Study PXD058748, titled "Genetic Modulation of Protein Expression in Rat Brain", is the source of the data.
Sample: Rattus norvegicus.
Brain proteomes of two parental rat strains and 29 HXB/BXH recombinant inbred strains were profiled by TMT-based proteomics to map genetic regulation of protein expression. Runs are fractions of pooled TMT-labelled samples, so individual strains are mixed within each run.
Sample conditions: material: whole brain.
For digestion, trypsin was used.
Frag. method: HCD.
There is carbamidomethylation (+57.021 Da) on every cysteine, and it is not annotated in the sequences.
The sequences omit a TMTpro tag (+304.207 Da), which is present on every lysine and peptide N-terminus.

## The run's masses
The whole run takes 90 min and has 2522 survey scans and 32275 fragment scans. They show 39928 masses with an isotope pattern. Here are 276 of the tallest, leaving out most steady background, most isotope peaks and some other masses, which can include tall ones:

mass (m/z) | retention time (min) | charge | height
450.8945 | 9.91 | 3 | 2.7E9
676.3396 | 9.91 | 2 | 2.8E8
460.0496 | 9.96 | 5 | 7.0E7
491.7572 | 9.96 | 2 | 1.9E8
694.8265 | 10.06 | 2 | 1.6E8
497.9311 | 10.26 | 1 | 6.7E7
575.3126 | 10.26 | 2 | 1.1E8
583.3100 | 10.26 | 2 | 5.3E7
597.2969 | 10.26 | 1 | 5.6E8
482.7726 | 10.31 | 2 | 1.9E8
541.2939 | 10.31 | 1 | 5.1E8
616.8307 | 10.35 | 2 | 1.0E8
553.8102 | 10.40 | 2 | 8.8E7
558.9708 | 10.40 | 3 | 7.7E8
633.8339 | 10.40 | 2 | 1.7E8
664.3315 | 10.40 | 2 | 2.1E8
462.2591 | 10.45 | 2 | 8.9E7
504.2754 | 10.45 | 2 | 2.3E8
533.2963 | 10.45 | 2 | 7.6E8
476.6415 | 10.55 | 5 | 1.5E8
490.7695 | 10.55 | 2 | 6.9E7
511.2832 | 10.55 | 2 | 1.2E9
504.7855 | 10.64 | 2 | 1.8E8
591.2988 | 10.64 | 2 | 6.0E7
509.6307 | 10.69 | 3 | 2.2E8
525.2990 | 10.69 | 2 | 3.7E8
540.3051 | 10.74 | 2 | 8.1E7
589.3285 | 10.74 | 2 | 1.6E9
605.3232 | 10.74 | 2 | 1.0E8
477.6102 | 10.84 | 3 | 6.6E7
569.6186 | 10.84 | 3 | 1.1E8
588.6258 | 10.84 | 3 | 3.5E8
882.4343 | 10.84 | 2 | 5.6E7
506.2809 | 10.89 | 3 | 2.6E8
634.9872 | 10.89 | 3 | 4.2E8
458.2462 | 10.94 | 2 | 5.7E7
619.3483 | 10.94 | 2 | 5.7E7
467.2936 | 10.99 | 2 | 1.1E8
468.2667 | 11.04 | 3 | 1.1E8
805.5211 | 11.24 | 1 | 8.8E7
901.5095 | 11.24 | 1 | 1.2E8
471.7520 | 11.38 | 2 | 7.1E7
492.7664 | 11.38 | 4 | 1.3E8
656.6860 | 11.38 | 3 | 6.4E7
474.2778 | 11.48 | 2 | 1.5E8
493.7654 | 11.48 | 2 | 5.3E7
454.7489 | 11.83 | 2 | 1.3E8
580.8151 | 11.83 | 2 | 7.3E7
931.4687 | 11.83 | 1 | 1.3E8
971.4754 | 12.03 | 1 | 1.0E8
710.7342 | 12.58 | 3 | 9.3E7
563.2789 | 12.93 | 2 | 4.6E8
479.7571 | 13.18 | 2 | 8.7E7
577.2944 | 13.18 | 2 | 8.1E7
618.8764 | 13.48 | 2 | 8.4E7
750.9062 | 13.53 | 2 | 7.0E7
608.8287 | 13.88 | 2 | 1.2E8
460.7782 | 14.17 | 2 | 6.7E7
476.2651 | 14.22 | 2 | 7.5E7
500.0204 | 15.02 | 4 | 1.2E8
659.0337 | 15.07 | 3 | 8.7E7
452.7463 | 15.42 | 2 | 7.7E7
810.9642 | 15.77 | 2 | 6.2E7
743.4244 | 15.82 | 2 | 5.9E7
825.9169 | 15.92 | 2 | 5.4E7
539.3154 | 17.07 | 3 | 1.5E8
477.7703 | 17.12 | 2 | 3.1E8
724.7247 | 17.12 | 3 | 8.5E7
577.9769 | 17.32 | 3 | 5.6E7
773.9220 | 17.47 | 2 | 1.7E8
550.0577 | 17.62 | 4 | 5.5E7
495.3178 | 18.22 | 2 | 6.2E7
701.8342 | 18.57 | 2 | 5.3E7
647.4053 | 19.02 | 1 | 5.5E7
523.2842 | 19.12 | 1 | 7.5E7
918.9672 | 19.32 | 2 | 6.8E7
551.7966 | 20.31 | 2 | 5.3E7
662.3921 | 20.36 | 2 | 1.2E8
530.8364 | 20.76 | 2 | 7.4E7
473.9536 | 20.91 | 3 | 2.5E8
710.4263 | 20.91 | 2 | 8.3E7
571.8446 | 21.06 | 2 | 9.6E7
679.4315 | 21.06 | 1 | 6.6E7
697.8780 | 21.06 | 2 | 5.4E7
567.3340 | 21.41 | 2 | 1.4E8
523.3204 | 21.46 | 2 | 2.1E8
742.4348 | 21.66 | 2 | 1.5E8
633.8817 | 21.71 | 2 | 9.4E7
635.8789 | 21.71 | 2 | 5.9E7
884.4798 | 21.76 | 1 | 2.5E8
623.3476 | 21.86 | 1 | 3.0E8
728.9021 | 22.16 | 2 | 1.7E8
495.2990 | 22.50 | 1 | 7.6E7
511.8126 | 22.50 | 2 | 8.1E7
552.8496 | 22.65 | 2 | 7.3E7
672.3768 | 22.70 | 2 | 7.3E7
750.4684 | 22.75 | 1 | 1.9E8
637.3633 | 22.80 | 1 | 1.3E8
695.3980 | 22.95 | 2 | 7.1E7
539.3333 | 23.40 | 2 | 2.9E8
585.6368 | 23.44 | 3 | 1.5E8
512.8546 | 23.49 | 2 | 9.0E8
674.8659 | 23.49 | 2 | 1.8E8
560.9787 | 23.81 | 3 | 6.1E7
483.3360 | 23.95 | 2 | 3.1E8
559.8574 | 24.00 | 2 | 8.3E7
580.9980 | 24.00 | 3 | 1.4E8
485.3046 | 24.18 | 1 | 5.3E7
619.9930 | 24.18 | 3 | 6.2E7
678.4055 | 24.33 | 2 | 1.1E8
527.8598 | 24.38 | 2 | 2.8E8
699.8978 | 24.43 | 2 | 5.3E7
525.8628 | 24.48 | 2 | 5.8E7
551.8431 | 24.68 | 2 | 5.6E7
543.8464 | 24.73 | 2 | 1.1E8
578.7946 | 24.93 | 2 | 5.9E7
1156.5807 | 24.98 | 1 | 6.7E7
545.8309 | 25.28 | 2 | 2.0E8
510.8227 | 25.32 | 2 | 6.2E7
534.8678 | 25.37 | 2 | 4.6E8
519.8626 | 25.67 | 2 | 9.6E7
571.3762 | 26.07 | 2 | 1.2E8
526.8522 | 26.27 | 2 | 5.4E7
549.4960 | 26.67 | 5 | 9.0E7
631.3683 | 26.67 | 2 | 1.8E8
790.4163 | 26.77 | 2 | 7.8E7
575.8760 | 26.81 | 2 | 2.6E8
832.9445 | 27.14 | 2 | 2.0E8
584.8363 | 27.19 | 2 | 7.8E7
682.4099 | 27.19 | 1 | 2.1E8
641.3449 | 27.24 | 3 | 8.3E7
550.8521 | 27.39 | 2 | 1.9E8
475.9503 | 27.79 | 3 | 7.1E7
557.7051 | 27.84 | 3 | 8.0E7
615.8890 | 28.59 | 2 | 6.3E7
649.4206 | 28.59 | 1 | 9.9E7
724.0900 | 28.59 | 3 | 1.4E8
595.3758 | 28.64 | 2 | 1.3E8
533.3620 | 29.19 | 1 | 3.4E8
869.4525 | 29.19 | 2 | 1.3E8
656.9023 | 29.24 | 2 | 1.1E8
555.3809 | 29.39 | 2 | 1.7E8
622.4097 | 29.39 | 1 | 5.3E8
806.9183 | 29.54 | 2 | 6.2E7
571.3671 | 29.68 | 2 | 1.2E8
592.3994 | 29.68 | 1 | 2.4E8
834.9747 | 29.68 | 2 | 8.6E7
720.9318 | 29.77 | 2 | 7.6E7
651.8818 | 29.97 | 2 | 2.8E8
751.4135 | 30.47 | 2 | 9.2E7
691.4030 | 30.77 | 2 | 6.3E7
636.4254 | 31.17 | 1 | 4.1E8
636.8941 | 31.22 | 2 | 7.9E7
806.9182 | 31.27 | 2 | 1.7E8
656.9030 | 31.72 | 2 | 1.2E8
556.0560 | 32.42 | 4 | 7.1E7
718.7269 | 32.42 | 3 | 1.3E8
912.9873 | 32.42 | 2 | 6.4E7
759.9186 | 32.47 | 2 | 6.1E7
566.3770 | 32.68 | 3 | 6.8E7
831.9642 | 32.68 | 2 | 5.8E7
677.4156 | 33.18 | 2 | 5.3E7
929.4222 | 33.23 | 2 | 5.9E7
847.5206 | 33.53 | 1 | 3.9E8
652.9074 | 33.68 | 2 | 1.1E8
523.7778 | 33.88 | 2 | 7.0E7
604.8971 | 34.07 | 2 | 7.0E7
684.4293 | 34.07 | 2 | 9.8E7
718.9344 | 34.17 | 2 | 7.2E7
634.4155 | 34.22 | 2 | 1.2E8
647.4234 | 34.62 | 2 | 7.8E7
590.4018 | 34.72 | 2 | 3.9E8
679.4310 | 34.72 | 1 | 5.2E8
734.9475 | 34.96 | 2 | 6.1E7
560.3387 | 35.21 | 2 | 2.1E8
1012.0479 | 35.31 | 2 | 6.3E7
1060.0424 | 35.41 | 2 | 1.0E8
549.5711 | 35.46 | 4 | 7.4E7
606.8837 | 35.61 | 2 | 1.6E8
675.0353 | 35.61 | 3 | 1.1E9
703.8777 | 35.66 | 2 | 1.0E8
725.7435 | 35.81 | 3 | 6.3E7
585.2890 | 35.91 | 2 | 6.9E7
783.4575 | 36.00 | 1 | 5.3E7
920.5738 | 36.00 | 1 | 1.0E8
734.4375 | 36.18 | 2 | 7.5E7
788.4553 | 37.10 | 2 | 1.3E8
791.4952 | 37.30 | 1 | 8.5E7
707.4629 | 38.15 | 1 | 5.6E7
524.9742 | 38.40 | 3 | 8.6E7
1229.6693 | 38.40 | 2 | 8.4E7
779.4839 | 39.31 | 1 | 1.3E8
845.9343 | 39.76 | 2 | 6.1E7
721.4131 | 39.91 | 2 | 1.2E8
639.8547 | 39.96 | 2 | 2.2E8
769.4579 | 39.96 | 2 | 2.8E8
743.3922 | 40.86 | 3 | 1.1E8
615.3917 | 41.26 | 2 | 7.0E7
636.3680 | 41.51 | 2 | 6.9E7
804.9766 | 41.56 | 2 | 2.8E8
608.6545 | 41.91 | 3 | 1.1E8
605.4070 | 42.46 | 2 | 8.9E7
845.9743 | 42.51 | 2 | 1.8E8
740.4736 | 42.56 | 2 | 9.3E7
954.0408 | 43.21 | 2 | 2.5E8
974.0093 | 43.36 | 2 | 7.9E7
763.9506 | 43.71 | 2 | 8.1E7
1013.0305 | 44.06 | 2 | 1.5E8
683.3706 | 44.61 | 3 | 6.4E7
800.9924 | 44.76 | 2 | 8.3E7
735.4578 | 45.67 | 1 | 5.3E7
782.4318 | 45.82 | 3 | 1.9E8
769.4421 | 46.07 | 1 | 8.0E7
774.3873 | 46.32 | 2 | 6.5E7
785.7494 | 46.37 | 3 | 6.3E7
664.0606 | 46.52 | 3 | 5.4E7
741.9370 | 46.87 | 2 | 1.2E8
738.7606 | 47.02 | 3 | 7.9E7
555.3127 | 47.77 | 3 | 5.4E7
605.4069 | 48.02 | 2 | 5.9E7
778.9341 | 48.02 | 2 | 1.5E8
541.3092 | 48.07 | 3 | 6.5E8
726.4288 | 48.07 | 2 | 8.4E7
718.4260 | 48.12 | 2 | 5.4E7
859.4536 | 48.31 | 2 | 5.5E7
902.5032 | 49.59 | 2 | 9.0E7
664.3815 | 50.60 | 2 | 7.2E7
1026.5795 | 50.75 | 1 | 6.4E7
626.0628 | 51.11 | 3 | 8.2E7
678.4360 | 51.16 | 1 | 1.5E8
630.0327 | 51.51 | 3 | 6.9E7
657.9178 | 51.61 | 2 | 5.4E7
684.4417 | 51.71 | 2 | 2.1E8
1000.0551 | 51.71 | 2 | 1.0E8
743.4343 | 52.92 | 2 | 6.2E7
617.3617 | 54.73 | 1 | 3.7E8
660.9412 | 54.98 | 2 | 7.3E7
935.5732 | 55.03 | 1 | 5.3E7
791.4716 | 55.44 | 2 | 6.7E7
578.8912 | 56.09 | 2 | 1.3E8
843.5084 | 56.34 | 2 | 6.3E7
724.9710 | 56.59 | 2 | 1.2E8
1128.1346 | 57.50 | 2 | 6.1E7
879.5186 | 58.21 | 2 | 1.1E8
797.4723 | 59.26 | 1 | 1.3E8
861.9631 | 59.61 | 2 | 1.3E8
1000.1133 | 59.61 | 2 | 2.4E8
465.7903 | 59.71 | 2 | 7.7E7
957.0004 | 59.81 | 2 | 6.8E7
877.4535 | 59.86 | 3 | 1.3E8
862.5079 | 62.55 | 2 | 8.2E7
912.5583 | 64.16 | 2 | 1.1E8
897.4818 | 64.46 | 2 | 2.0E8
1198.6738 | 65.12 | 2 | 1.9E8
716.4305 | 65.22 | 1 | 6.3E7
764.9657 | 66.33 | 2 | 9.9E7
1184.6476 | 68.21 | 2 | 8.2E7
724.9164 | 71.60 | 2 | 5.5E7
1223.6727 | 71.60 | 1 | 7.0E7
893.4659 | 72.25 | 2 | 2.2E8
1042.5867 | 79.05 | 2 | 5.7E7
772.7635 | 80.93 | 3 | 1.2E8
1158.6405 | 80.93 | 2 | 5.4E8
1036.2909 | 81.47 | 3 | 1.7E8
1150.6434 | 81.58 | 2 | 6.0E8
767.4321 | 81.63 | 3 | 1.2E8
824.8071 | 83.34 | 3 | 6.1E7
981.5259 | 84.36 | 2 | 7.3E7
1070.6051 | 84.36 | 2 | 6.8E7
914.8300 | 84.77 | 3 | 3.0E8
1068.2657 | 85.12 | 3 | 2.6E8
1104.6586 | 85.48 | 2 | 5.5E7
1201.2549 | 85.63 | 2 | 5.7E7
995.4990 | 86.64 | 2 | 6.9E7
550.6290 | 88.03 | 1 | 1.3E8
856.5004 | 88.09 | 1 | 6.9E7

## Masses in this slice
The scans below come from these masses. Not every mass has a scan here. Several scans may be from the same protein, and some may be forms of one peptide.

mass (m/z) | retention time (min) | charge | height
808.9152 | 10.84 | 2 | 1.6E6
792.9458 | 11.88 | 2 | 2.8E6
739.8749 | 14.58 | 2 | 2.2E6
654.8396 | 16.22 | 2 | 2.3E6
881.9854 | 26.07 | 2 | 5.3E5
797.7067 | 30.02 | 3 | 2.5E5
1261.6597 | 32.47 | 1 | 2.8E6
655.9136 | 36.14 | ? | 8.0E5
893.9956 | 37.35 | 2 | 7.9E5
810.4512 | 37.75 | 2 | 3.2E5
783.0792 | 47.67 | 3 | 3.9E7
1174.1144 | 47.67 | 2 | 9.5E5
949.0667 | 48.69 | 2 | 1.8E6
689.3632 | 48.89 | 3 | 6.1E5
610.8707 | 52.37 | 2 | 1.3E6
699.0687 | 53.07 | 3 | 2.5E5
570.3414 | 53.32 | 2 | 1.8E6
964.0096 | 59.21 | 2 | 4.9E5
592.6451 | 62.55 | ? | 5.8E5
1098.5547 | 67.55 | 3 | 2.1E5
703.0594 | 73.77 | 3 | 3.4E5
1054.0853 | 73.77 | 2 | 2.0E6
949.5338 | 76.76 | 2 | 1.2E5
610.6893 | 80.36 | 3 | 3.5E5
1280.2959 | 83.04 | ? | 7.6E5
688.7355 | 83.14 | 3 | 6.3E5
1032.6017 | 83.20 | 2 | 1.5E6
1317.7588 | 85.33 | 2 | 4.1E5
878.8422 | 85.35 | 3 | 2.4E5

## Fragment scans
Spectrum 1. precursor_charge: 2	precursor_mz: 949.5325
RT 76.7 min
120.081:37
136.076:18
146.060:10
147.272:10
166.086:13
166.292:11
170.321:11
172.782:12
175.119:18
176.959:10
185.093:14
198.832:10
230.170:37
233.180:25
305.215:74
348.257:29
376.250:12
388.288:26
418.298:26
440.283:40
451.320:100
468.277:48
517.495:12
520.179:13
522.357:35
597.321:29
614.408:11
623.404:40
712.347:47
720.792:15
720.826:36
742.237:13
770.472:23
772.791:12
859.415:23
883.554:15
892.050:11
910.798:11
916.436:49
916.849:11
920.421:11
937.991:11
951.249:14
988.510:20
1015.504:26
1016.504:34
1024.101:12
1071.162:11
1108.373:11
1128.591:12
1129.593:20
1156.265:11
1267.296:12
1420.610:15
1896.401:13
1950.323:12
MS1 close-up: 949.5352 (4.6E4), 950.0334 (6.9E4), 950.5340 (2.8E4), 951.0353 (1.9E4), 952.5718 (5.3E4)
What each peak is: 451.320: y1, 522.357: y2, 623.404: y3, 770.472: y4, 883.554: y5, 468.277: b1, 597.321: b2, 712.347: b3, 859.415: b4, 916.436: b5, 1015.504: b6, 1128.591: b7, 440.283: a1, 120.081: F immonium, 136.076: Y immonium, 305.215: tag ion
Sequence: YEDFGVLFTAK - 0.99
Source protein: Plasma alpha-L-fucosidase (Fuca2, Q6AYS4)

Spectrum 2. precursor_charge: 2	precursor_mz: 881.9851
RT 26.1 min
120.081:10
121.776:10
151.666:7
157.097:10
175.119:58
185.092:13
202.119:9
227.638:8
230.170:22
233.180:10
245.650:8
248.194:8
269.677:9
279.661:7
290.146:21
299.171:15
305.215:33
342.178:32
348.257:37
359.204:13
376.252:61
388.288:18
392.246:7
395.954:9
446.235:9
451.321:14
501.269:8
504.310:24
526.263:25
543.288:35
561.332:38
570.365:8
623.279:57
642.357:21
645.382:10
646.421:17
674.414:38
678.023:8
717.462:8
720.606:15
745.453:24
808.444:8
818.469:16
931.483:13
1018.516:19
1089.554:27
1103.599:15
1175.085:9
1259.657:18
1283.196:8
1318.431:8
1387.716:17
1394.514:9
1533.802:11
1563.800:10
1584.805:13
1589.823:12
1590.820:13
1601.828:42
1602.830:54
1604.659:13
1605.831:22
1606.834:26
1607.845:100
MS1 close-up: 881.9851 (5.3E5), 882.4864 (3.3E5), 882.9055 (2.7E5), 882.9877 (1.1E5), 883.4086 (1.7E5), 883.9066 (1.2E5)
What each peak is: 175.119: y1, 359.204: y3, 446.235: y4, 543.288: y5, 642.357: y6, 931.483: y9, 1018.516: y10, 1089.554: y11, 1259.657: y13, 1387.716: y14, 376.252: b1, 504.310: b2, 561.332: b3, 674.414: b4, 745.453: b5, 342.178: y3-NH3, 526.263: y5-NH3, 1103.599: b9-H2O, 348.257: a1, 646.421: a4, 717.462: a5, 157.097: internal PS-CO, 185.092: internal PS, 299.171: internal QGL, 305.215: tag ion
Sequence: AQGLASTSTVPSPSR - 0.99
Source protein: AN1-type zinc finger protein 2B (Zfand2b, Q4KLG9)

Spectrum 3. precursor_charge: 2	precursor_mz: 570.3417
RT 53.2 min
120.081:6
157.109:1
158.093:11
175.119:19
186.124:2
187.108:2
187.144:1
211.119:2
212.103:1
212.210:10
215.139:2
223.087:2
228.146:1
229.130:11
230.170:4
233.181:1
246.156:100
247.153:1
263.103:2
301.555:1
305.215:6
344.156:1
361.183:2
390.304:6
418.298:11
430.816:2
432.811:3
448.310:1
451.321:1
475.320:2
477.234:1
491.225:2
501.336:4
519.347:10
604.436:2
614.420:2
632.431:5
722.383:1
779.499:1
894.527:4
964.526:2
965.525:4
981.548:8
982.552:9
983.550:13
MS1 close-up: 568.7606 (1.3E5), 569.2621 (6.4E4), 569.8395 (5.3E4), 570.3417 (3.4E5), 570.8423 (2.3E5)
What each peak is: 175.119: y1, 246.156: y2, 361.183: y3, 722.383: y6, 418.298: b1, 519.347: b2, 632.431: b3, 779.499: b4, 894.527: b5, 157.109: y1-H2O, 158.093: y1-NH3, 228.146: y2-H2O, 229.130: y2-NH3, 344.156: y3-NH3, 491.225: y4-NH3, 501.336: b2-H2O, 614.420: b3-H2O, 390.304: a1, 604.436: a3, 187.144: internal TI-CO, 215.139: internal TI, 263.103: internal FD, 477.234: internal TIFD, 120.081: F immonium, 305.215: tag ion
Sequence: LTIFDAR - 0.98
Source protein: phosphatidylinositol-3,5-bisphosphate 3-phosphatase (Mtmr1, A0A8I5Y1D5)

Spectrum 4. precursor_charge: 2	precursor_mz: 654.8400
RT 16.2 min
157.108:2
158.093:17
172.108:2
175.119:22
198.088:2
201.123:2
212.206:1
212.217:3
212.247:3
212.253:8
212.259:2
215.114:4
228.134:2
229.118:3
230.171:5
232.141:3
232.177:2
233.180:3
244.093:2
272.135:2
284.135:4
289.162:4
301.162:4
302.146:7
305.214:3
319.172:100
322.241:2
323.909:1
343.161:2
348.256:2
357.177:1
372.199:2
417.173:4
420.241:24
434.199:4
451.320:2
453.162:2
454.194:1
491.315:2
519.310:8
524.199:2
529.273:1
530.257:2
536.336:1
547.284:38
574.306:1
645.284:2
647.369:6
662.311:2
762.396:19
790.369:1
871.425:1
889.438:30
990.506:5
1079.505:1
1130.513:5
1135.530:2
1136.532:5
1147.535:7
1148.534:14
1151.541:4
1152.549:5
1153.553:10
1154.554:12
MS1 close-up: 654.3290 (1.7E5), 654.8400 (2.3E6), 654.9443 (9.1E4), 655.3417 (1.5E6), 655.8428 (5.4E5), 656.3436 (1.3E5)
What each peak is: 175.119: y1, 232.141: y2, 319.172: y3, 434.199: y4, 547.284: y5, 662.311: y6, 790.369: y7, 889.438: y8, 420.241: b1, 519.310: b2, 647.369: b3, 762.396: b4, 990.506: b6, 157.108: y1-H2O, 158.093: y1-NH3, 215.114: y2-NH3, 301.162: y3-H2O, 302.146: y3-NH3, 417.173: y4-NH3, 529.273: y5-H2O, 530.257: y5-NH3, 645.284: y6-NH3, 871.425: y8-H2O, 491.315: a2, 201.123: internal DL-CO, 228.134: internal VQ, 229.118: internal DL, 244.093: internal QD, 343.161: internal VQD, 357.177: internal QDL, 305.214: tag ion
Sequence: DVQDLDSGR - 0.99
Source protein: RUN and FYVE domain-containing protein 1 (Rufy1, F1LR42)

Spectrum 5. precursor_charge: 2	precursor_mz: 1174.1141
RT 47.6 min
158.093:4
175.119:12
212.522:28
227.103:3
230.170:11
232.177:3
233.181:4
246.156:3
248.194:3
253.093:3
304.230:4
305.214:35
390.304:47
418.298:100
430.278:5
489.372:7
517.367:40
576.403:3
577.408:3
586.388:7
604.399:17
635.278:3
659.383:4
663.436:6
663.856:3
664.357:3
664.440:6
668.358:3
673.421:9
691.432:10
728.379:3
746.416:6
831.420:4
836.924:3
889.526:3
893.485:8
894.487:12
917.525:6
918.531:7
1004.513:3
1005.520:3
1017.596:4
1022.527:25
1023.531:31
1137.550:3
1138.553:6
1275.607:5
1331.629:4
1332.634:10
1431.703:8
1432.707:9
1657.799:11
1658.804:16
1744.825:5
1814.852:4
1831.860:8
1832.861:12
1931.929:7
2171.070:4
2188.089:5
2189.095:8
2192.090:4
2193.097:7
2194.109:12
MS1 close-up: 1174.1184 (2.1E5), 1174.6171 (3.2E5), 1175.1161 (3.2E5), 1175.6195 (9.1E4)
What each peak is: 175.119: y1, 246.156: y2, 430.278: y4, 659.383: y6, 746.416: y7, 893.485: y8, 1022.527: y9, 1137.550: y10, 1331.629: y12, 418.298: b1, 517.367: b2, 604.399: b3, 691.432: b4, 917.525: b6, 158.093: y1-NH3, 1004.513: y9-H2O, 586.388: b3-H2O, 673.421: b4-H2O, 390.304: a1, 489.372: a2, 576.403: a3, 663.436: a4, 889.526: a6, 227.103: internal PE, 253.093: internal HD, 635.278: internal PEVGHD, 305.214: tag ion, 918.531: b6 isotope, 1005.520: y9-H2O isotope, 1023.531: y9 isotope
Sequence: LVSSPEVGHDEFSTQALAR - 0.99
Source protein: Spectrin beta chain, non-erythrocytic 2 (Sptbn2, Q9QWN8)

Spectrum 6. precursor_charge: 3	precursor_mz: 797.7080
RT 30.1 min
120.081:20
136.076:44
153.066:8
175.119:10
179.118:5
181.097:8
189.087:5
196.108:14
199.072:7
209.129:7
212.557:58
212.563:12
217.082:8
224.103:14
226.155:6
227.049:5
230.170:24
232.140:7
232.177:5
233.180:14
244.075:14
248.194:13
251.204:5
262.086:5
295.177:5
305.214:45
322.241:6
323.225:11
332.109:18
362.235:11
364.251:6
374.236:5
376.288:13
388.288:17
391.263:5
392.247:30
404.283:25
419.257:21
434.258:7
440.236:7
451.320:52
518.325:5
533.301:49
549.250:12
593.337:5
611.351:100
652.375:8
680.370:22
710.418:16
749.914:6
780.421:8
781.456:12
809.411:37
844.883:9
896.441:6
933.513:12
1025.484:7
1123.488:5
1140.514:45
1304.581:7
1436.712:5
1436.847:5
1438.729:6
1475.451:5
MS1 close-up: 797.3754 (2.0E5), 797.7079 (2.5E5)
What each peak is: 451.320: y1, 611.351: y2, 710.418: y3, 781.456: y4, 419.257: b1, 533.301: b2, 680.370: b3, 809.411: b4, 896.441: b5, 1025.484: b6, 1140.514: b7, 593.337: y2-H2O, 1123.488: b7-NH3, 391.263: a1, 652.375: a3, 189.087: internal ES-CO, 199.072: internal ES-H2O, 217.082: internal ES, 332.109: internal SED, 120.081: F immonium, 136.076: Y immonium, 305.214: tag ion
Sequence: NNFESEDYCM[Oxidation]AVCK - 0.90
Source protein: Amyloid beta precursor like protein 2 (Aplp2, P15943)

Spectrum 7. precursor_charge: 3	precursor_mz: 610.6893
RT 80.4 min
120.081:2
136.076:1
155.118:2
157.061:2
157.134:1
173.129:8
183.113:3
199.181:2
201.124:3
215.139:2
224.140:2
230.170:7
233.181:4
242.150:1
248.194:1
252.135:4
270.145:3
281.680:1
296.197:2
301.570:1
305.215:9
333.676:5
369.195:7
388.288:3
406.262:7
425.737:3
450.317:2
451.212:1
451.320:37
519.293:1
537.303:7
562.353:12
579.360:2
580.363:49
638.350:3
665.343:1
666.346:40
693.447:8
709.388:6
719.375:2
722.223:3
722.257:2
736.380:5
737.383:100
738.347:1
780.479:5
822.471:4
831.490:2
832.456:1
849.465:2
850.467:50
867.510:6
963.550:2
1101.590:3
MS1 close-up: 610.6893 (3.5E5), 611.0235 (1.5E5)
What each peak is: 451.320: y1, 580.363: y2, 693.447: y3, 780.479: y4, 867.510: y5, 406.262: b1, 537.303: b2, 666.346: b3, 737.383: b4, 850.467: b5, 963.550: b6, 562.353: y2-H2O, 281.680: y2-H2O++, 519.293: b2-H2O, 719.375: b4-H2O, 832.456: b5-H2O, 638.350: a3, 709.388: a4, 822.471: a5, 173.129: internal LS-CO, 183.113: internal LS-H2O, 201.124: internal LS, 305.215: tag ion
Sequence: TMEALLSSIEK - 0.99
Source protein: Phosphoribosyl transferase domain containing 1 (Prtfdc1, A0ABK0LLE0)

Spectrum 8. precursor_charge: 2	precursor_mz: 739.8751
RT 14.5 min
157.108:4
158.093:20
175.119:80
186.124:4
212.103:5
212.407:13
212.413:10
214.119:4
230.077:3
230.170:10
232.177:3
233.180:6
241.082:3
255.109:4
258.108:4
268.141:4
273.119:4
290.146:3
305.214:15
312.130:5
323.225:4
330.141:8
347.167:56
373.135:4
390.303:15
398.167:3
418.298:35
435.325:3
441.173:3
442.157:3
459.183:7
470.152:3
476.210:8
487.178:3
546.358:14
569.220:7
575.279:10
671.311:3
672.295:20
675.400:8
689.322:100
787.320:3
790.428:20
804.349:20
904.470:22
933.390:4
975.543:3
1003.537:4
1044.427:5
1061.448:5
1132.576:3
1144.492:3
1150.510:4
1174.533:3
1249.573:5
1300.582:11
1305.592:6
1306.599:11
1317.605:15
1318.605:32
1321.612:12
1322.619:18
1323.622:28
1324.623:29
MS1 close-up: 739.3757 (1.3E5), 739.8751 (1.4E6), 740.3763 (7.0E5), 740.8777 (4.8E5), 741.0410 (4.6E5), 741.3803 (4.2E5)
What each peak is: 175.119: y1, 290.146: y2, 347.167: y3, 476.210: y4, 575.279: y5, 689.322: y6, 804.349: y7, 933.390: y8, 1061.448: y9, 418.298: b1, 546.358: b2, 675.400: b3, 790.428: b4, 904.470: b5, 1003.537: b6, 1132.576: b7, 157.108: y1-H2O, 158.093: y1-NH3, 273.119: y2-NH3, 330.141: y3-NH3, 459.183: y4-NH3, 671.311: y6-H2O, 672.295: y6-NH3, 787.320: y7-NH3, 1044.427: y9-NH3, 390.303: a1, 975.543: a6, 186.124: internal NV-CO, 214.119: internal NV, 230.077: internal DN, 258.108: internal QE, 373.135: internal QED, 487.178: internal QEDN, 305.214: tag ion
Sequence: LQEDNVEGDR - 0.99
Source protein: Nucleoporin 205 (Nup205, A0A8I5ZJ67)

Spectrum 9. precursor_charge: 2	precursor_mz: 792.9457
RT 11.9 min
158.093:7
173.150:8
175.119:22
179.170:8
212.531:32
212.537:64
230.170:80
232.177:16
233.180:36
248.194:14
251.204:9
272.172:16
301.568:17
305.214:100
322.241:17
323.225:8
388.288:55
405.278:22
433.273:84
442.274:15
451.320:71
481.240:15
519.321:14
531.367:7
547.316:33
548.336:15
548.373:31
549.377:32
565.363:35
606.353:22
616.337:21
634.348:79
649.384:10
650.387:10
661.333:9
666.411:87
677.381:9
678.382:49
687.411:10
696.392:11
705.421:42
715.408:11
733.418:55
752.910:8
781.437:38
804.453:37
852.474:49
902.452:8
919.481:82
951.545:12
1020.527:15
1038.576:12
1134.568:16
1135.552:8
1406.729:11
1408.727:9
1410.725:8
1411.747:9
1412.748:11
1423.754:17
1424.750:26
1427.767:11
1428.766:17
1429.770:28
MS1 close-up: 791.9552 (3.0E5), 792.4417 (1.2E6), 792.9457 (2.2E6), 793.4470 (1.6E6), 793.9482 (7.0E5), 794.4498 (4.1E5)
What each peak is: 451.320: y1, 565.363: y2, 666.411: y3, 781.437: y4, 852.474: y5, 951.545: y6, 1038.576: y7, 433.273: b1, 547.316: b2, 634.348: b3, 733.418: b4, 804.453: b5, 919.481: b6, 1020.527: b7, 1134.568: b8, 548.336: y2-NH3, 649.384: y3-NH3, 616.337: b3-H2O, 715.408: b4-H2O, 902.452: b6-NH3, 405.278: a1, 519.321: a2, 606.353: a3, 705.421: a4, 305.214: tag ion
Sequence: QNSVADTNK - 0.99
Source protein: phosphatidylinositol-3,5-bisphosphate 3-phosphatase (Mtmr1, A0A8I5Y1D5)

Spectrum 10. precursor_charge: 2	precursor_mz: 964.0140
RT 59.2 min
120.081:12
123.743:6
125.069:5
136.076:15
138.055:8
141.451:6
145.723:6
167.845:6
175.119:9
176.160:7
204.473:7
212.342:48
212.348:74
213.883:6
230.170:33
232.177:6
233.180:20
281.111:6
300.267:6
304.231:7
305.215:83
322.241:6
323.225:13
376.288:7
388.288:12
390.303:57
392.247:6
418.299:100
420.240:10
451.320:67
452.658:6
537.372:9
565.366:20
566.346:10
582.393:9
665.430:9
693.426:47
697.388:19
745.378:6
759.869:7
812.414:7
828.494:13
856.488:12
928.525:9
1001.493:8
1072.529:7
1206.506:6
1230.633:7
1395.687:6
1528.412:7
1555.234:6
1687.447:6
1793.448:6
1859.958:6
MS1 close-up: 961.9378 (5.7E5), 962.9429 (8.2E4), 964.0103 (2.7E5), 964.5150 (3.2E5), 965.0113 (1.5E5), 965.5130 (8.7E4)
What each peak is: 451.320: y1, 566.346: y2, 697.388: y3, 812.414: y4, 418.299: b1, 565.366: b2, 693.426: b3, 856.488: b4, 1230.633: b8, 390.303: a1, 537.372: a2, 665.430: a3, 828.494: a4, 120.081: F immonium, 136.076: Y immonium, 305.215: tag ion
Sequence: LFQYASTDMDK - 0.99
Source protein: Myocyte-specific enhancer factor 2C (Mef2c, A0A096MJY4) (or a close relative)

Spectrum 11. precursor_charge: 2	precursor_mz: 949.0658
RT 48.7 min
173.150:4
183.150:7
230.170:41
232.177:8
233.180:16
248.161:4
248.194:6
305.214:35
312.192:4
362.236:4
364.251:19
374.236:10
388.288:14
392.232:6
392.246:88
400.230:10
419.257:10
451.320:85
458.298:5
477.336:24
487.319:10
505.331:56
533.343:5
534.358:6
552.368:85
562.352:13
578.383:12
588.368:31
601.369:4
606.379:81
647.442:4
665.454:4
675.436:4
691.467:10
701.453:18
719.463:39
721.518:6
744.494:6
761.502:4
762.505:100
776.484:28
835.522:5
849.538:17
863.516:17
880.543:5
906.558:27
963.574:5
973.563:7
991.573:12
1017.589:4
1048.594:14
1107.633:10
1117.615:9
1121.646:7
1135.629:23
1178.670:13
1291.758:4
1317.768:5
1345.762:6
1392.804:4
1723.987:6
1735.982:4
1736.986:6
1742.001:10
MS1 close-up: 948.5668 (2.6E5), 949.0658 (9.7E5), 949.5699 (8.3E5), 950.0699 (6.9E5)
What each peak is: 451.320: y1, 552.368: y2, 665.454: y3, 762.505: y4, 849.538: y5, 906.558: y6, 1121.646: y8, 1178.670: y9, 1291.758: y10, 1392.804: y11, 392.246: b1, 505.331: b2, 606.379: b3, 719.463: b4, 776.484: b5, 863.516: b6, 991.573: b7, 1048.594: b8, 1135.629: b9, 1345.762: b11, 534.358: y2-H2O, 647.442: y3-H2O, 744.494: y4-H2O, 1017.589: y7-NH3, 487.319: b2-H2O, 588.368: b3-H2O, 701.453: b4-H2O, 973.563: b7-H2O, 1117.615: b9-H2O, 364.251: a1, 477.336: a2, 578.383: a3, 691.467: a4, 835.522: a6, 963.574: a7, 1107.633: a9, 1317.768: a11, 312.192: internal PIT, 305.214: tag ion
Sequence: SLTLGSQGSPITK - 0.99
Source protein: Rho guanine nucleotide exchange factor 17 (Arhgef17, A0A0G2JXT9)

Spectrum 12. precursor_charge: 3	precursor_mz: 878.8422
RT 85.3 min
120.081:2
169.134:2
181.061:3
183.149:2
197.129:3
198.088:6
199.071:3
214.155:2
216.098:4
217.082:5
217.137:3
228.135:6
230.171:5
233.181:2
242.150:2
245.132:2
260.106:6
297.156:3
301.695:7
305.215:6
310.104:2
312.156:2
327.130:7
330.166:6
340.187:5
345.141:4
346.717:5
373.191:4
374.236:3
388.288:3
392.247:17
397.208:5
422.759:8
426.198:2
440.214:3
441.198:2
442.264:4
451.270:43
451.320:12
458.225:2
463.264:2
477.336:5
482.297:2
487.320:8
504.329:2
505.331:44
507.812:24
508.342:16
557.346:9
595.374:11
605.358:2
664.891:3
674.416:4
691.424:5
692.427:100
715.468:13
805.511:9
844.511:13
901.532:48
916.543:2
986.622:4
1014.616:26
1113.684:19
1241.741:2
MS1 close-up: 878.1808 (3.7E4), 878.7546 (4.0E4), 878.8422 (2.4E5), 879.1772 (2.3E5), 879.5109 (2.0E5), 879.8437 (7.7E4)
What each peak is: 451.320: y1, 508.342: y2, 595.374: y3, 692.427: y4, 346.717: y4++, 805.511: y5, 392.247: b1, 505.331: b2, 715.468: b4, 844.511: b5, 901.532: b6, 1014.616: b7, 1113.684: b8, 1241.741: b9, 674.416: y4-H2O, 916.543: y6-NH3, 487.320: b2-H2O, 477.336: a2, 986.622: a7, 198.088: internal QS-H2O, 199.071: internal SE-H2O, 214.155: internal QL-CO, 216.098: internal QS, 217.082: internal SE, 217.137: internal LM-CO, 228.135: internal VQ, 242.150: internal QL, 245.132: internal LM, 260.106: internal MQ, 312.156: internal SEL-H2O, 327.130: internal QSE-H2O, 330.166: internal SEL, 340.187: internal PLE, 345.141: internal QSE, 373.191: internal LMQ, 397.208: internal PLEG, 458.225: internal QSEL, 305.215: tag ion
Sequence: SIPLEGLVQSELMQLPSGK - 0.99
Source protein: Phenylalanine--tRNA ligase alpha subunit (Farsa, Q505J8)

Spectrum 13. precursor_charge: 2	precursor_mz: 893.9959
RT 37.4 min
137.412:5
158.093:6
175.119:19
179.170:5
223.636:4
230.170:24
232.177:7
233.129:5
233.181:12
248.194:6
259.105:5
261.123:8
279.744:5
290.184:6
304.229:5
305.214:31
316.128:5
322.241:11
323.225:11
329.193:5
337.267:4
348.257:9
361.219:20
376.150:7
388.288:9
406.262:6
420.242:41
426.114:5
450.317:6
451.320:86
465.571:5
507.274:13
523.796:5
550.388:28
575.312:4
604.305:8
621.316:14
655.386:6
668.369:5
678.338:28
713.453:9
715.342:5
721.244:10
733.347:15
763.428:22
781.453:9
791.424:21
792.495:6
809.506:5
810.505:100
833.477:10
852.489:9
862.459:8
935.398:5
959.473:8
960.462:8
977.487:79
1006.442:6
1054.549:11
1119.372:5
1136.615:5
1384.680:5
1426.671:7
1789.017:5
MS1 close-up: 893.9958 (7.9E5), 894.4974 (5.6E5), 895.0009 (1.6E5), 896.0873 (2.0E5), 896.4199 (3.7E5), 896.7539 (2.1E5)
What each peak is: 451.320: y1, 550.388: y2, 713.453: y3, 810.505: y4, 420.242: b1, 507.274: b2, 621.316: b3, 678.338: b4, 791.424: b5, 862.459: b6, 977.487: b7, 792.495: y4-H2O, 959.473: b7-H2O, 960.462: b7-NH3, 763.428: a5, 233.129: internal PY-CO, 259.105: internal SNG, 261.123: internal PY, 376.150: internal DPY, 305.214: tag ion
Sequence: DSNGLADPYVK - 0.99
Source protein: Rabphilin-3A (Rph3a, P47709)

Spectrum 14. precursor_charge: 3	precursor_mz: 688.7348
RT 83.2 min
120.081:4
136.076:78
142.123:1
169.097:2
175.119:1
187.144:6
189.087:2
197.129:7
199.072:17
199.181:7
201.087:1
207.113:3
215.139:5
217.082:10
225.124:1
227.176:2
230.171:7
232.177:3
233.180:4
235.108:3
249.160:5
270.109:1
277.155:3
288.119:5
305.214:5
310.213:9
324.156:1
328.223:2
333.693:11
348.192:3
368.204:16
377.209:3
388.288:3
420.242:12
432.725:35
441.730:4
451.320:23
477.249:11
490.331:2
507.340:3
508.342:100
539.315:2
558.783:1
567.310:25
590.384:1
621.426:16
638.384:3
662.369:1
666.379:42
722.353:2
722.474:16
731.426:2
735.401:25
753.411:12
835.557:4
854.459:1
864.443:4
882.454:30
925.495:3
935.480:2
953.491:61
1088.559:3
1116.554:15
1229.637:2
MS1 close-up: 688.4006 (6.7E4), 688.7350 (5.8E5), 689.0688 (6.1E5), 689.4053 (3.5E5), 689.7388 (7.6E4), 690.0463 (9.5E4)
What each peak is: 451.320: y1, 508.342: y2, 621.426: y3, 722.474: y4, 835.557: y5, 420.242: b1, 567.310: b2, 666.379: b3, 753.411: b4, 882.454: b5, 953.491: b6, 1116.554: b7, 1229.637: b8, 490.331: y2-H2O, 735.401: b4-H2O, 864.443: b5-H2O, 935.480: b6-H2O, 539.315: a2, 638.384: a3, 854.459: a5, 925.495: a6, 1088.559: a7, 187.144: internal LT-CO, 189.087: internal SE-CO, 197.129: internal LT-H2O, 199.072: internal SE-H2O, 199.181: internal LL-CO, 201.087: internal EA, 207.113: internal AY-CO, 215.139: internal LT, 217.082: internal SE, 227.176: internal LL, 235.108: internal AY, 249.160: internal YL-CO, 270.109: internal SEA-H2O, 277.155: internal YL, 288.119: internal SEA, 310.213: internal LLT-H2O, 328.223: internal LLT, 348.192: internal AYL, 120.081: F immonium, 136.076: Y immonium, 305.214: tag ion
Sequence: DFVSEAYLLTLGK - 0.60; or DFVSEAYLITLGK - 0.40
Source protein: Cytoplasmic FMR1-interacting protein (Cyfip2, A0A0G2JT63)

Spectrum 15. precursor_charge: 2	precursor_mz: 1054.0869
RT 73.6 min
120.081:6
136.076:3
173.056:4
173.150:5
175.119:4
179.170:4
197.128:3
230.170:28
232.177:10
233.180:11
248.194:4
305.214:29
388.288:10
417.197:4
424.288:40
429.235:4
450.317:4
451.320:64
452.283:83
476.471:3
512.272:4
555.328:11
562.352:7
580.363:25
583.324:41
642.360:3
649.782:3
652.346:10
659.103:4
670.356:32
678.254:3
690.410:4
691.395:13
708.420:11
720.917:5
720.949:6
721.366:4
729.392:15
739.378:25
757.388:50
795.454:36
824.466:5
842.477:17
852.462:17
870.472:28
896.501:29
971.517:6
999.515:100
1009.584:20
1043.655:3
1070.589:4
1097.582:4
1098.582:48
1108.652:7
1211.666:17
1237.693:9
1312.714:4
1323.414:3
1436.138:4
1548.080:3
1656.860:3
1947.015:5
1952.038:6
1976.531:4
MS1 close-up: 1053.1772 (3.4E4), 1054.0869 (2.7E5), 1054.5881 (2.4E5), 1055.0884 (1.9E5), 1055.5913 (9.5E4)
What each peak is: 451.320: y1, 580.363: y2, 708.420: y3, 795.454: y4, 896.501: y5, 1009.584: y6, 1108.652: y7, 1237.693: y8, 452.283: b1, 583.324: b2, 670.356: b3, 757.388: b4, 870.472: b5, 999.515: b6, 1098.582: b7, 1211.666: b8, 1312.714: b9, 1656.860: b12, 562.352: y2-H2O, 690.410: y3-H2O, 691.395: y3-NH3, 652.346: b3-H2O, 739.378: b4-H2O, 852.462: b5-H2O, 424.288: a1, 555.328: a2, 642.360: a3, 729.392: a4, 842.477: a5, 971.517: a6, 1070.589: a7, 417.197: internal SSIE, 429.235: internal SIEV, 120.081: F immonium, 305.214: tag ion
Sequence: FMSSIEVITSQEK - 0.99
Source protein: Sodium/calcium exchanger 1 (Slc8a1, A0A8L2QKS1)

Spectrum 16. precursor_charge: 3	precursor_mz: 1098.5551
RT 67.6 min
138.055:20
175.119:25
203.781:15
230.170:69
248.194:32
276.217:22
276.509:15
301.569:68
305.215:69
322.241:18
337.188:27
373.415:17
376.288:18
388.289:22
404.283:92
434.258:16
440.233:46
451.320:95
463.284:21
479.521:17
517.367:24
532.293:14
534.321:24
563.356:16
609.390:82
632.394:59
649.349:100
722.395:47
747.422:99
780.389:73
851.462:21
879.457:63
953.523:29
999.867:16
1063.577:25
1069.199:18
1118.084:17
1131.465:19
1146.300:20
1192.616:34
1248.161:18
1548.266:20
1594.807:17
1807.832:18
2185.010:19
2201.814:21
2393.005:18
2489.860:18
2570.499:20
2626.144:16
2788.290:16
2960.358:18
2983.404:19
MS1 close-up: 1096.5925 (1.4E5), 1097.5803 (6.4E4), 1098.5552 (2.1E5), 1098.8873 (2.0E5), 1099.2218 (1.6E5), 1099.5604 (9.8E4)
What each peak is: 451.320: y1, 609.390: y3, 953.523: y7, 463.284: b2, 534.321: b3, 649.349: b4, 780.389: b5, 879.457: b6, 1063.577: b8, 1192.616: b9, 851.462: a6, 305.215: tag ion
Sequence: GTADMVLAELYVSDREGNDATGDGTK - 0.90
Source protein: Asparagine--tRNA ligase, cytoplasmic (Nars1, F1LPV0)

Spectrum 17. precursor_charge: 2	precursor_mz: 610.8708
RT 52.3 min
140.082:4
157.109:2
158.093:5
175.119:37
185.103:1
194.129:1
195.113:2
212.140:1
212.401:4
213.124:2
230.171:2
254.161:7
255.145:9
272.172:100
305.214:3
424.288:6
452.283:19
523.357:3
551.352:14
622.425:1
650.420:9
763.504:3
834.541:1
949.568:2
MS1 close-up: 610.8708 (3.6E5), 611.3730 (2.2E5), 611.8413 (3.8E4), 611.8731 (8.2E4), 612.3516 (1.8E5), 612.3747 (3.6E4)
What each peak is: 175.119: y1, 272.172: y2, 452.283: b1, 551.352: b2, 650.420: b3, 763.504: b4, 834.541: b5, 949.568: b6, 157.109: y1-H2O, 158.093: y1-NH3, 254.161: y2-H2O, 255.145: y2-NH3, 424.288: a1, 523.357: a2, 622.425: a3, 305.214: tag ion
Sequence: FVVLADPR - 0.99
Source protein: Trafficking protein particle complex subunit 4 (Trappc4, Q69BT7)

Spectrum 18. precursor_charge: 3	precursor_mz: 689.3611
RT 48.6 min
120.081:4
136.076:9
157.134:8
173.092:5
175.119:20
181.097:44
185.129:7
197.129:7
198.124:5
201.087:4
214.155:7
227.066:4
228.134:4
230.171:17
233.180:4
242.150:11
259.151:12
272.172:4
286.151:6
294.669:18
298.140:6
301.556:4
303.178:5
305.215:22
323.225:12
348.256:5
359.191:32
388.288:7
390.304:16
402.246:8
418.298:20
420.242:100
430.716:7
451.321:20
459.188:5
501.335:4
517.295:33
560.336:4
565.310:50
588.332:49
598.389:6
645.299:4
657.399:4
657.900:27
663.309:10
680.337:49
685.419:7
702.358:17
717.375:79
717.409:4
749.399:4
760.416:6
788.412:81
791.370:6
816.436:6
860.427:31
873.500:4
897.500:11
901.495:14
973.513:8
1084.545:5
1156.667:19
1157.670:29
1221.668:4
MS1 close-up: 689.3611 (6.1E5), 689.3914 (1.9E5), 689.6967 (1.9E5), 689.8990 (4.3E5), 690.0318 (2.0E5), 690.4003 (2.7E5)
What each peak is: 175.119: y1, 303.178: y2, 402.246: y3, 565.310: y4, 680.337: y5, 420.242: b1, 517.295: b2, 588.332: b3, 717.375: b4, 788.412: b5, 901.495: b6, 286.151: y2-NH3, 663.309: y5-NH3, 860.427: y7-CH4SO, 973.513: y8-CH4SO, 560.336: a3, 760.416: a5, 873.500: a6, 157.134: internal AL-CO, 173.092: internal AE-CO, 185.129: internal AL, 201.087: internal AE, 214.155: internal LQ-CO, 228.134: internal VQ, 242.150: internal LQ, 298.140: internal PAE, 136.076: Y immonium, 305.215: tag ion
Sequence: DPAEALQLPM[Oxidation]DYVQR - 0.90
Source protein: Phenylalanine--tRNA ligase alpha subunit (Farsa, Q505J8)

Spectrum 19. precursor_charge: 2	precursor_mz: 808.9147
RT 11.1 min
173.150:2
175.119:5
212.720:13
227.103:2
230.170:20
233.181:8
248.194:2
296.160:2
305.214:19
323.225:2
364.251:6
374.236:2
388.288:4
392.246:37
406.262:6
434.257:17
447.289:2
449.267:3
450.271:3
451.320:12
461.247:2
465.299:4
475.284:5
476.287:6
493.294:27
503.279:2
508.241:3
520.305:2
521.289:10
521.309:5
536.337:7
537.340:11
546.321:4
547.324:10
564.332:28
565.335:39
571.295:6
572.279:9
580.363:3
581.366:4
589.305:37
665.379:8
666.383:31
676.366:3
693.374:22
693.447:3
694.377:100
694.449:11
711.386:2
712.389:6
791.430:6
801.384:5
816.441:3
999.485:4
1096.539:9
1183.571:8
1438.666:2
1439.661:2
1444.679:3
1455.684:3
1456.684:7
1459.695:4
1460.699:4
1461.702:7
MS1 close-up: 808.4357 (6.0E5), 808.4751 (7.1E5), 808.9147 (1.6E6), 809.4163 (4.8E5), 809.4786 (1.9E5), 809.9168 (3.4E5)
What each peak is: 175.119: y1, 461.247: y5, 589.305: y6, 801.384: y8, 999.485: y10, 1096.539: y11, 1183.571: y12, 434.257: b1, 521.289: b2, 816.441: b5, 571.295: y6-H2O, 572.279: y6-NH3, 503.279: b2-H2O, 406.262: a1, 493.294: a2, 296.160: internal PPT, 508.241: internal PPTPD, 305.214: tag ion
Sequence: ESPPTPDQGAASR - 0.99
Source protein: Serine/threonine-protein kinase PAK 5 (Pak5, D4A280)

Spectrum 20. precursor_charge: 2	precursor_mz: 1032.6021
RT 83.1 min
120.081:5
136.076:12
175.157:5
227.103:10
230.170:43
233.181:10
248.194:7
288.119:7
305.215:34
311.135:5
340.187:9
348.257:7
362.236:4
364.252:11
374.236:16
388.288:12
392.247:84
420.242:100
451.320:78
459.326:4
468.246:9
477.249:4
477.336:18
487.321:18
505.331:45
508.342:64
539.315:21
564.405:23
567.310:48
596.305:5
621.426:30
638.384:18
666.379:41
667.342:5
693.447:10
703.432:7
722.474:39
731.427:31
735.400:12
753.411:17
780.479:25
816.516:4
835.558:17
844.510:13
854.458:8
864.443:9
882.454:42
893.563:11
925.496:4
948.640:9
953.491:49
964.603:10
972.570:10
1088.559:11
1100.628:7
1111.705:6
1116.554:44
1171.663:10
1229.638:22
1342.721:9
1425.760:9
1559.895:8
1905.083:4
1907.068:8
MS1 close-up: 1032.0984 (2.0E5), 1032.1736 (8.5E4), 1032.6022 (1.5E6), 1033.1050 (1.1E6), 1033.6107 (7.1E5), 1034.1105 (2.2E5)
What each peak is: 451.320: y1, 508.342: y2, 621.426: y3, 722.474: y4, 835.558: y5, 948.640: y6, 1111.705: y7, 420.242: b1, 567.310: b2, 666.379: b3, 753.411: b4, 882.454: b5, 953.491: b6, 1116.554: b7, 1229.638: b8, 1342.721: b9, 735.400: b4-H2O, 864.443: b5-H2O, 1425.760: b10-H2O, 392.247: a1, 539.315: a2, 638.384: a3, 854.458: a5, 925.496: a6, 1088.559: a7, 288.119: internal SEA, 120.081: F immonium, 136.076: Y immonium, 305.215: tag ion
Sequence: DFVSEAYLLTLGK - 0.60; or DFVSEAYLITLGK - 0.40
Source protein: Cytoplasmic FMR1-interacting protein (Cyfip2, A0A0G2JT63)

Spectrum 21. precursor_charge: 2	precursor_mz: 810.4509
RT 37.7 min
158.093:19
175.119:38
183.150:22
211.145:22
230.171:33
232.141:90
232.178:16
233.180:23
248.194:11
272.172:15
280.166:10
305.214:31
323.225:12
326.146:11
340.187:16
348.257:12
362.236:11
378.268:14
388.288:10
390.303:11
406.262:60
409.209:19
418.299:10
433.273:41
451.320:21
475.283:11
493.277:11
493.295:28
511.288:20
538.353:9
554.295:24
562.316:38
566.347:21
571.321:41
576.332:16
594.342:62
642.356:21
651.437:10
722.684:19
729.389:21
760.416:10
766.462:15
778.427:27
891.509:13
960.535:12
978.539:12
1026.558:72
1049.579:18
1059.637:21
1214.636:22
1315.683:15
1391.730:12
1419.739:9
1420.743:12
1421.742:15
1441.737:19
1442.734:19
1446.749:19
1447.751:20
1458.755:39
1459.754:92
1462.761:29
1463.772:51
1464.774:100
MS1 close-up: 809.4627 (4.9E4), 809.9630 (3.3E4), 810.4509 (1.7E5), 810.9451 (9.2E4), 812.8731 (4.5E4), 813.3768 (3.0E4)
What each peak is: 175.119: y1, 232.141: y2, 571.321: y5, 642.356: y6, 729.389: y7, 1026.558: y10, 1214.636: y12, 406.262: b1, 493.295: b2, 594.342: b3, 778.427: b5, 891.509: b6, 978.539: b7, 1049.579: b8, 158.093: y1-NH3, 554.295: y5-NH3, 475.283: b2-H2O, 576.332: b3-H2O, 760.416: b5-H2O, 960.535: b7-H2O, 378.268: a1, 566.347: a3, 183.150: internal PL-CO, 211.145: internal PL, 340.187: internal PLE, 305.214: tag ion
Sequence: TSTPSLSAPLEGR - 0.99
Source protein: Neuron navigator 3 (Nav3, A0A8I6ANV3)

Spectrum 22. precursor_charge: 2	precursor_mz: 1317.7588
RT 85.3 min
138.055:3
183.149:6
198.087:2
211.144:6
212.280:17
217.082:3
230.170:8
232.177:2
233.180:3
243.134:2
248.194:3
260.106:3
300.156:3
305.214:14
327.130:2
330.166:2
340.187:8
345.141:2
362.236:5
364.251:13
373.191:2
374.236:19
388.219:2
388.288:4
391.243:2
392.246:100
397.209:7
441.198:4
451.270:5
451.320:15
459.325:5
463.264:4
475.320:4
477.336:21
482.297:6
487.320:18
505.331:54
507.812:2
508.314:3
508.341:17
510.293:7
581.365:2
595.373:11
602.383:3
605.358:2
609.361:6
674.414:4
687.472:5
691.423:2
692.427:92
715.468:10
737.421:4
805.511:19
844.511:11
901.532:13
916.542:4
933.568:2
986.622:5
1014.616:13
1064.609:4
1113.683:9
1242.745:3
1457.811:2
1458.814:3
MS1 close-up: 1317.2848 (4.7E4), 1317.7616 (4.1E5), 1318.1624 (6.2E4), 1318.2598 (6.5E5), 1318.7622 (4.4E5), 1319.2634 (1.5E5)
Same neutral mass as scan 12, at another charge and at about the same time. The peaks in common include that scan's b6, b7, b8, y1, y2, y3, y4 and y5.
What each peak is: 451.320: y1, 508.341: y2, 595.373: y3, 692.427: y4, 805.511: y5, 933.568: y6, 1064.609: y7, 392.246: b1, 505.331: b2, 602.383: b3, 715.468: b4, 844.511: b5, 901.532: b6, 1014.616: b7, 1113.683: b8, 1457.811: b11, 674.414: y4-H2O, 916.542: y6-NH3, 487.320: b2-H2O, 364.251: a1, 477.336: a2, 687.472: a4, 986.622: a7, 183.149: internal IP-CO, 211.144: internal IP, 217.082: internal SE, 243.134: internal LE, 260.106: internal MQ, 300.156: internal LEG, 327.130: internal QSE-H2O, 330.166: internal SEL, 340.187: internal PLE, 345.141: internal QSE, 373.191: internal LMQ, 397.209: internal PLEG, 510.293: internal PLEGL, 609.361: internal PLEGLV, 305.214: tag ion, 1458.814: b11 isotope
Sequence: SIPLEGLVQSELMQLPSGK - 0.99
Source protein: Phenylalanine--tRNA ligase alpha subunit (Farsa, Q505J8)

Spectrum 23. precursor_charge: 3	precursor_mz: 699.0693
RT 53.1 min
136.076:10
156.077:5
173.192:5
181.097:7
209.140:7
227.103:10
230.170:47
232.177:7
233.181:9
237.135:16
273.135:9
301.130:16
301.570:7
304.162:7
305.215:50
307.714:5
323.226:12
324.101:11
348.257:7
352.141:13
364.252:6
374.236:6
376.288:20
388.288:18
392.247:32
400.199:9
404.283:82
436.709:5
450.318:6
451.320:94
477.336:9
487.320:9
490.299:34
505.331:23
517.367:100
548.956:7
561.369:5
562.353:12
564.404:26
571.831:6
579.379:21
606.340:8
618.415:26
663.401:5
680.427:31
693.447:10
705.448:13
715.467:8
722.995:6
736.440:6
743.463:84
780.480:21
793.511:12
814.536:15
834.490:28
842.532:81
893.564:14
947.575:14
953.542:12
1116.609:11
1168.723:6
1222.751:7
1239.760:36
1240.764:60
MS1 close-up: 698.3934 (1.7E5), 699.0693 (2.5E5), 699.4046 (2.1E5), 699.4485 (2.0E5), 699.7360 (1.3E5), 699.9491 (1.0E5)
What each peak is: 451.320: y1, 579.379: y2, 680.427: y3, 793.511: y4, 953.542: y5, 1116.609: y6, 404.283: b1, 517.367: b2, 743.463: b4, 842.532: b5, 490.299: b6++, 571.831: b7++, 561.369: y2-H2O, 562.353: y2-NH3, 663.401: y3-NH3, 376.288: a1, 715.467: a4, 814.536: a5, 209.140: internal VH-CO, 227.103: internal PE, 237.135: internal VH, 273.135: internal HY-CO, 301.130: internal HY, 324.101: internal YC, 400.199: internal VHY, 136.076: Y immonium, 305.215: tag ion
Sequence: VLPEVHYCLTQK - 0.99
Source protein: Galactose-1-phosphate uridylyltransferase (Galt, P43424)

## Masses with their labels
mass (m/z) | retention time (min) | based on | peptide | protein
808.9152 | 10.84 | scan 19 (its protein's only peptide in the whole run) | ESPPTPDQGAASR | Pak5 (rests on one peptide)
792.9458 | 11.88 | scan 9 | QNSVADTNK | Mtmr1
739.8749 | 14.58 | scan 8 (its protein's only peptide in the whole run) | LQEDNVEGDR | Nup205 (rests on one peptide)
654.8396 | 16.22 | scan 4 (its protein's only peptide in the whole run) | DVQDLDSGR | Rufy1 (rests on one peptide)
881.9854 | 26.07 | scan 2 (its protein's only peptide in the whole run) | AQGLASTSTVPSPSR | Zfand2b (rests on one peptide)
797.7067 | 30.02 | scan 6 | NNFESEDYCM[Oxidation]AVCK | Aplp2
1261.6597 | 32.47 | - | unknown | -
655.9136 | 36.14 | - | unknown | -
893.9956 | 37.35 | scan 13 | DSNGLADPYVK | Rph3a
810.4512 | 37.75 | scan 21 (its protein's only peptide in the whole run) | TSTPSLSAPLEGR | Nav3 (rests on one peptide)
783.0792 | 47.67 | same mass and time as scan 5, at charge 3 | LVSSPEVGHDEFSTQALAR | Sptbn2
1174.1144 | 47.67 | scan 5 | LVSSPEVGHDEFSTQALAR | Sptbn2
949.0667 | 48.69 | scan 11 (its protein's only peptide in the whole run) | SLTLGSQGSPITK | Arhgef17 (rests on one peptide)
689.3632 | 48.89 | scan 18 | DPAEALQLPM[Oxidation]DYVQR | Farsa
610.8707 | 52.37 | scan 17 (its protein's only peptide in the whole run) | FVVLADPR | Trappc4 (rests on one peptide)
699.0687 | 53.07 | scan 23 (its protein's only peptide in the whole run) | VLPEVHYCLTQK | Galt (rests on one peptide)
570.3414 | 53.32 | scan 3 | LTIFDAR | Mtmr1
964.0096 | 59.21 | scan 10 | LFQYASTDMDK | Mef2c (or a close relative)
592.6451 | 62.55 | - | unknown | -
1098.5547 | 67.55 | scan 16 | GTADMVLAELYVSDREGNDATGDGTK | Nars1
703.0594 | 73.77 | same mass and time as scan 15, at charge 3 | FMSSIEVITSQEK | Slc8a1
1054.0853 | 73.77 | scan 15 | FMSSIEVITSQEK | Slc8a1
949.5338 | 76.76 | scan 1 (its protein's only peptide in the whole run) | YEDFGVLFTAK | Fuca2 (rests on one peptide)
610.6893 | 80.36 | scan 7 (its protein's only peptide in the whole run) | TMEALLSSIEK | Prtfdc1 (rests on one peptide)
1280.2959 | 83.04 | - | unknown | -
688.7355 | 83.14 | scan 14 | DFVSEAYLLTLGK (I or L uncertain) | Cyfip2
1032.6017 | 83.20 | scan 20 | DFVSEAYLLTLGK (I or L uncertain) | Cyfip2
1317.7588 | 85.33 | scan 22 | SIPLEGLVQSELMQLPSGK | Farsa
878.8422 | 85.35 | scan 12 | SIPLEGLVQSELMQLPSGK | Farsa

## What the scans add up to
- Scans 3 and 9: 2 peptides of phosphatidylinositol-3,5-bisphosphate 3-phosphatase (Mtmr1, A0A8I5Y1D5). These scans cover residues 361-376 of its 689 residues.
- Scans 12, 18 and 22: 2 peptides of Phenylalanine--tRNA ligase alpha subunit (Farsa, Q505J8). These scans cover residues 83-101 and 281-295 of its 508 residues.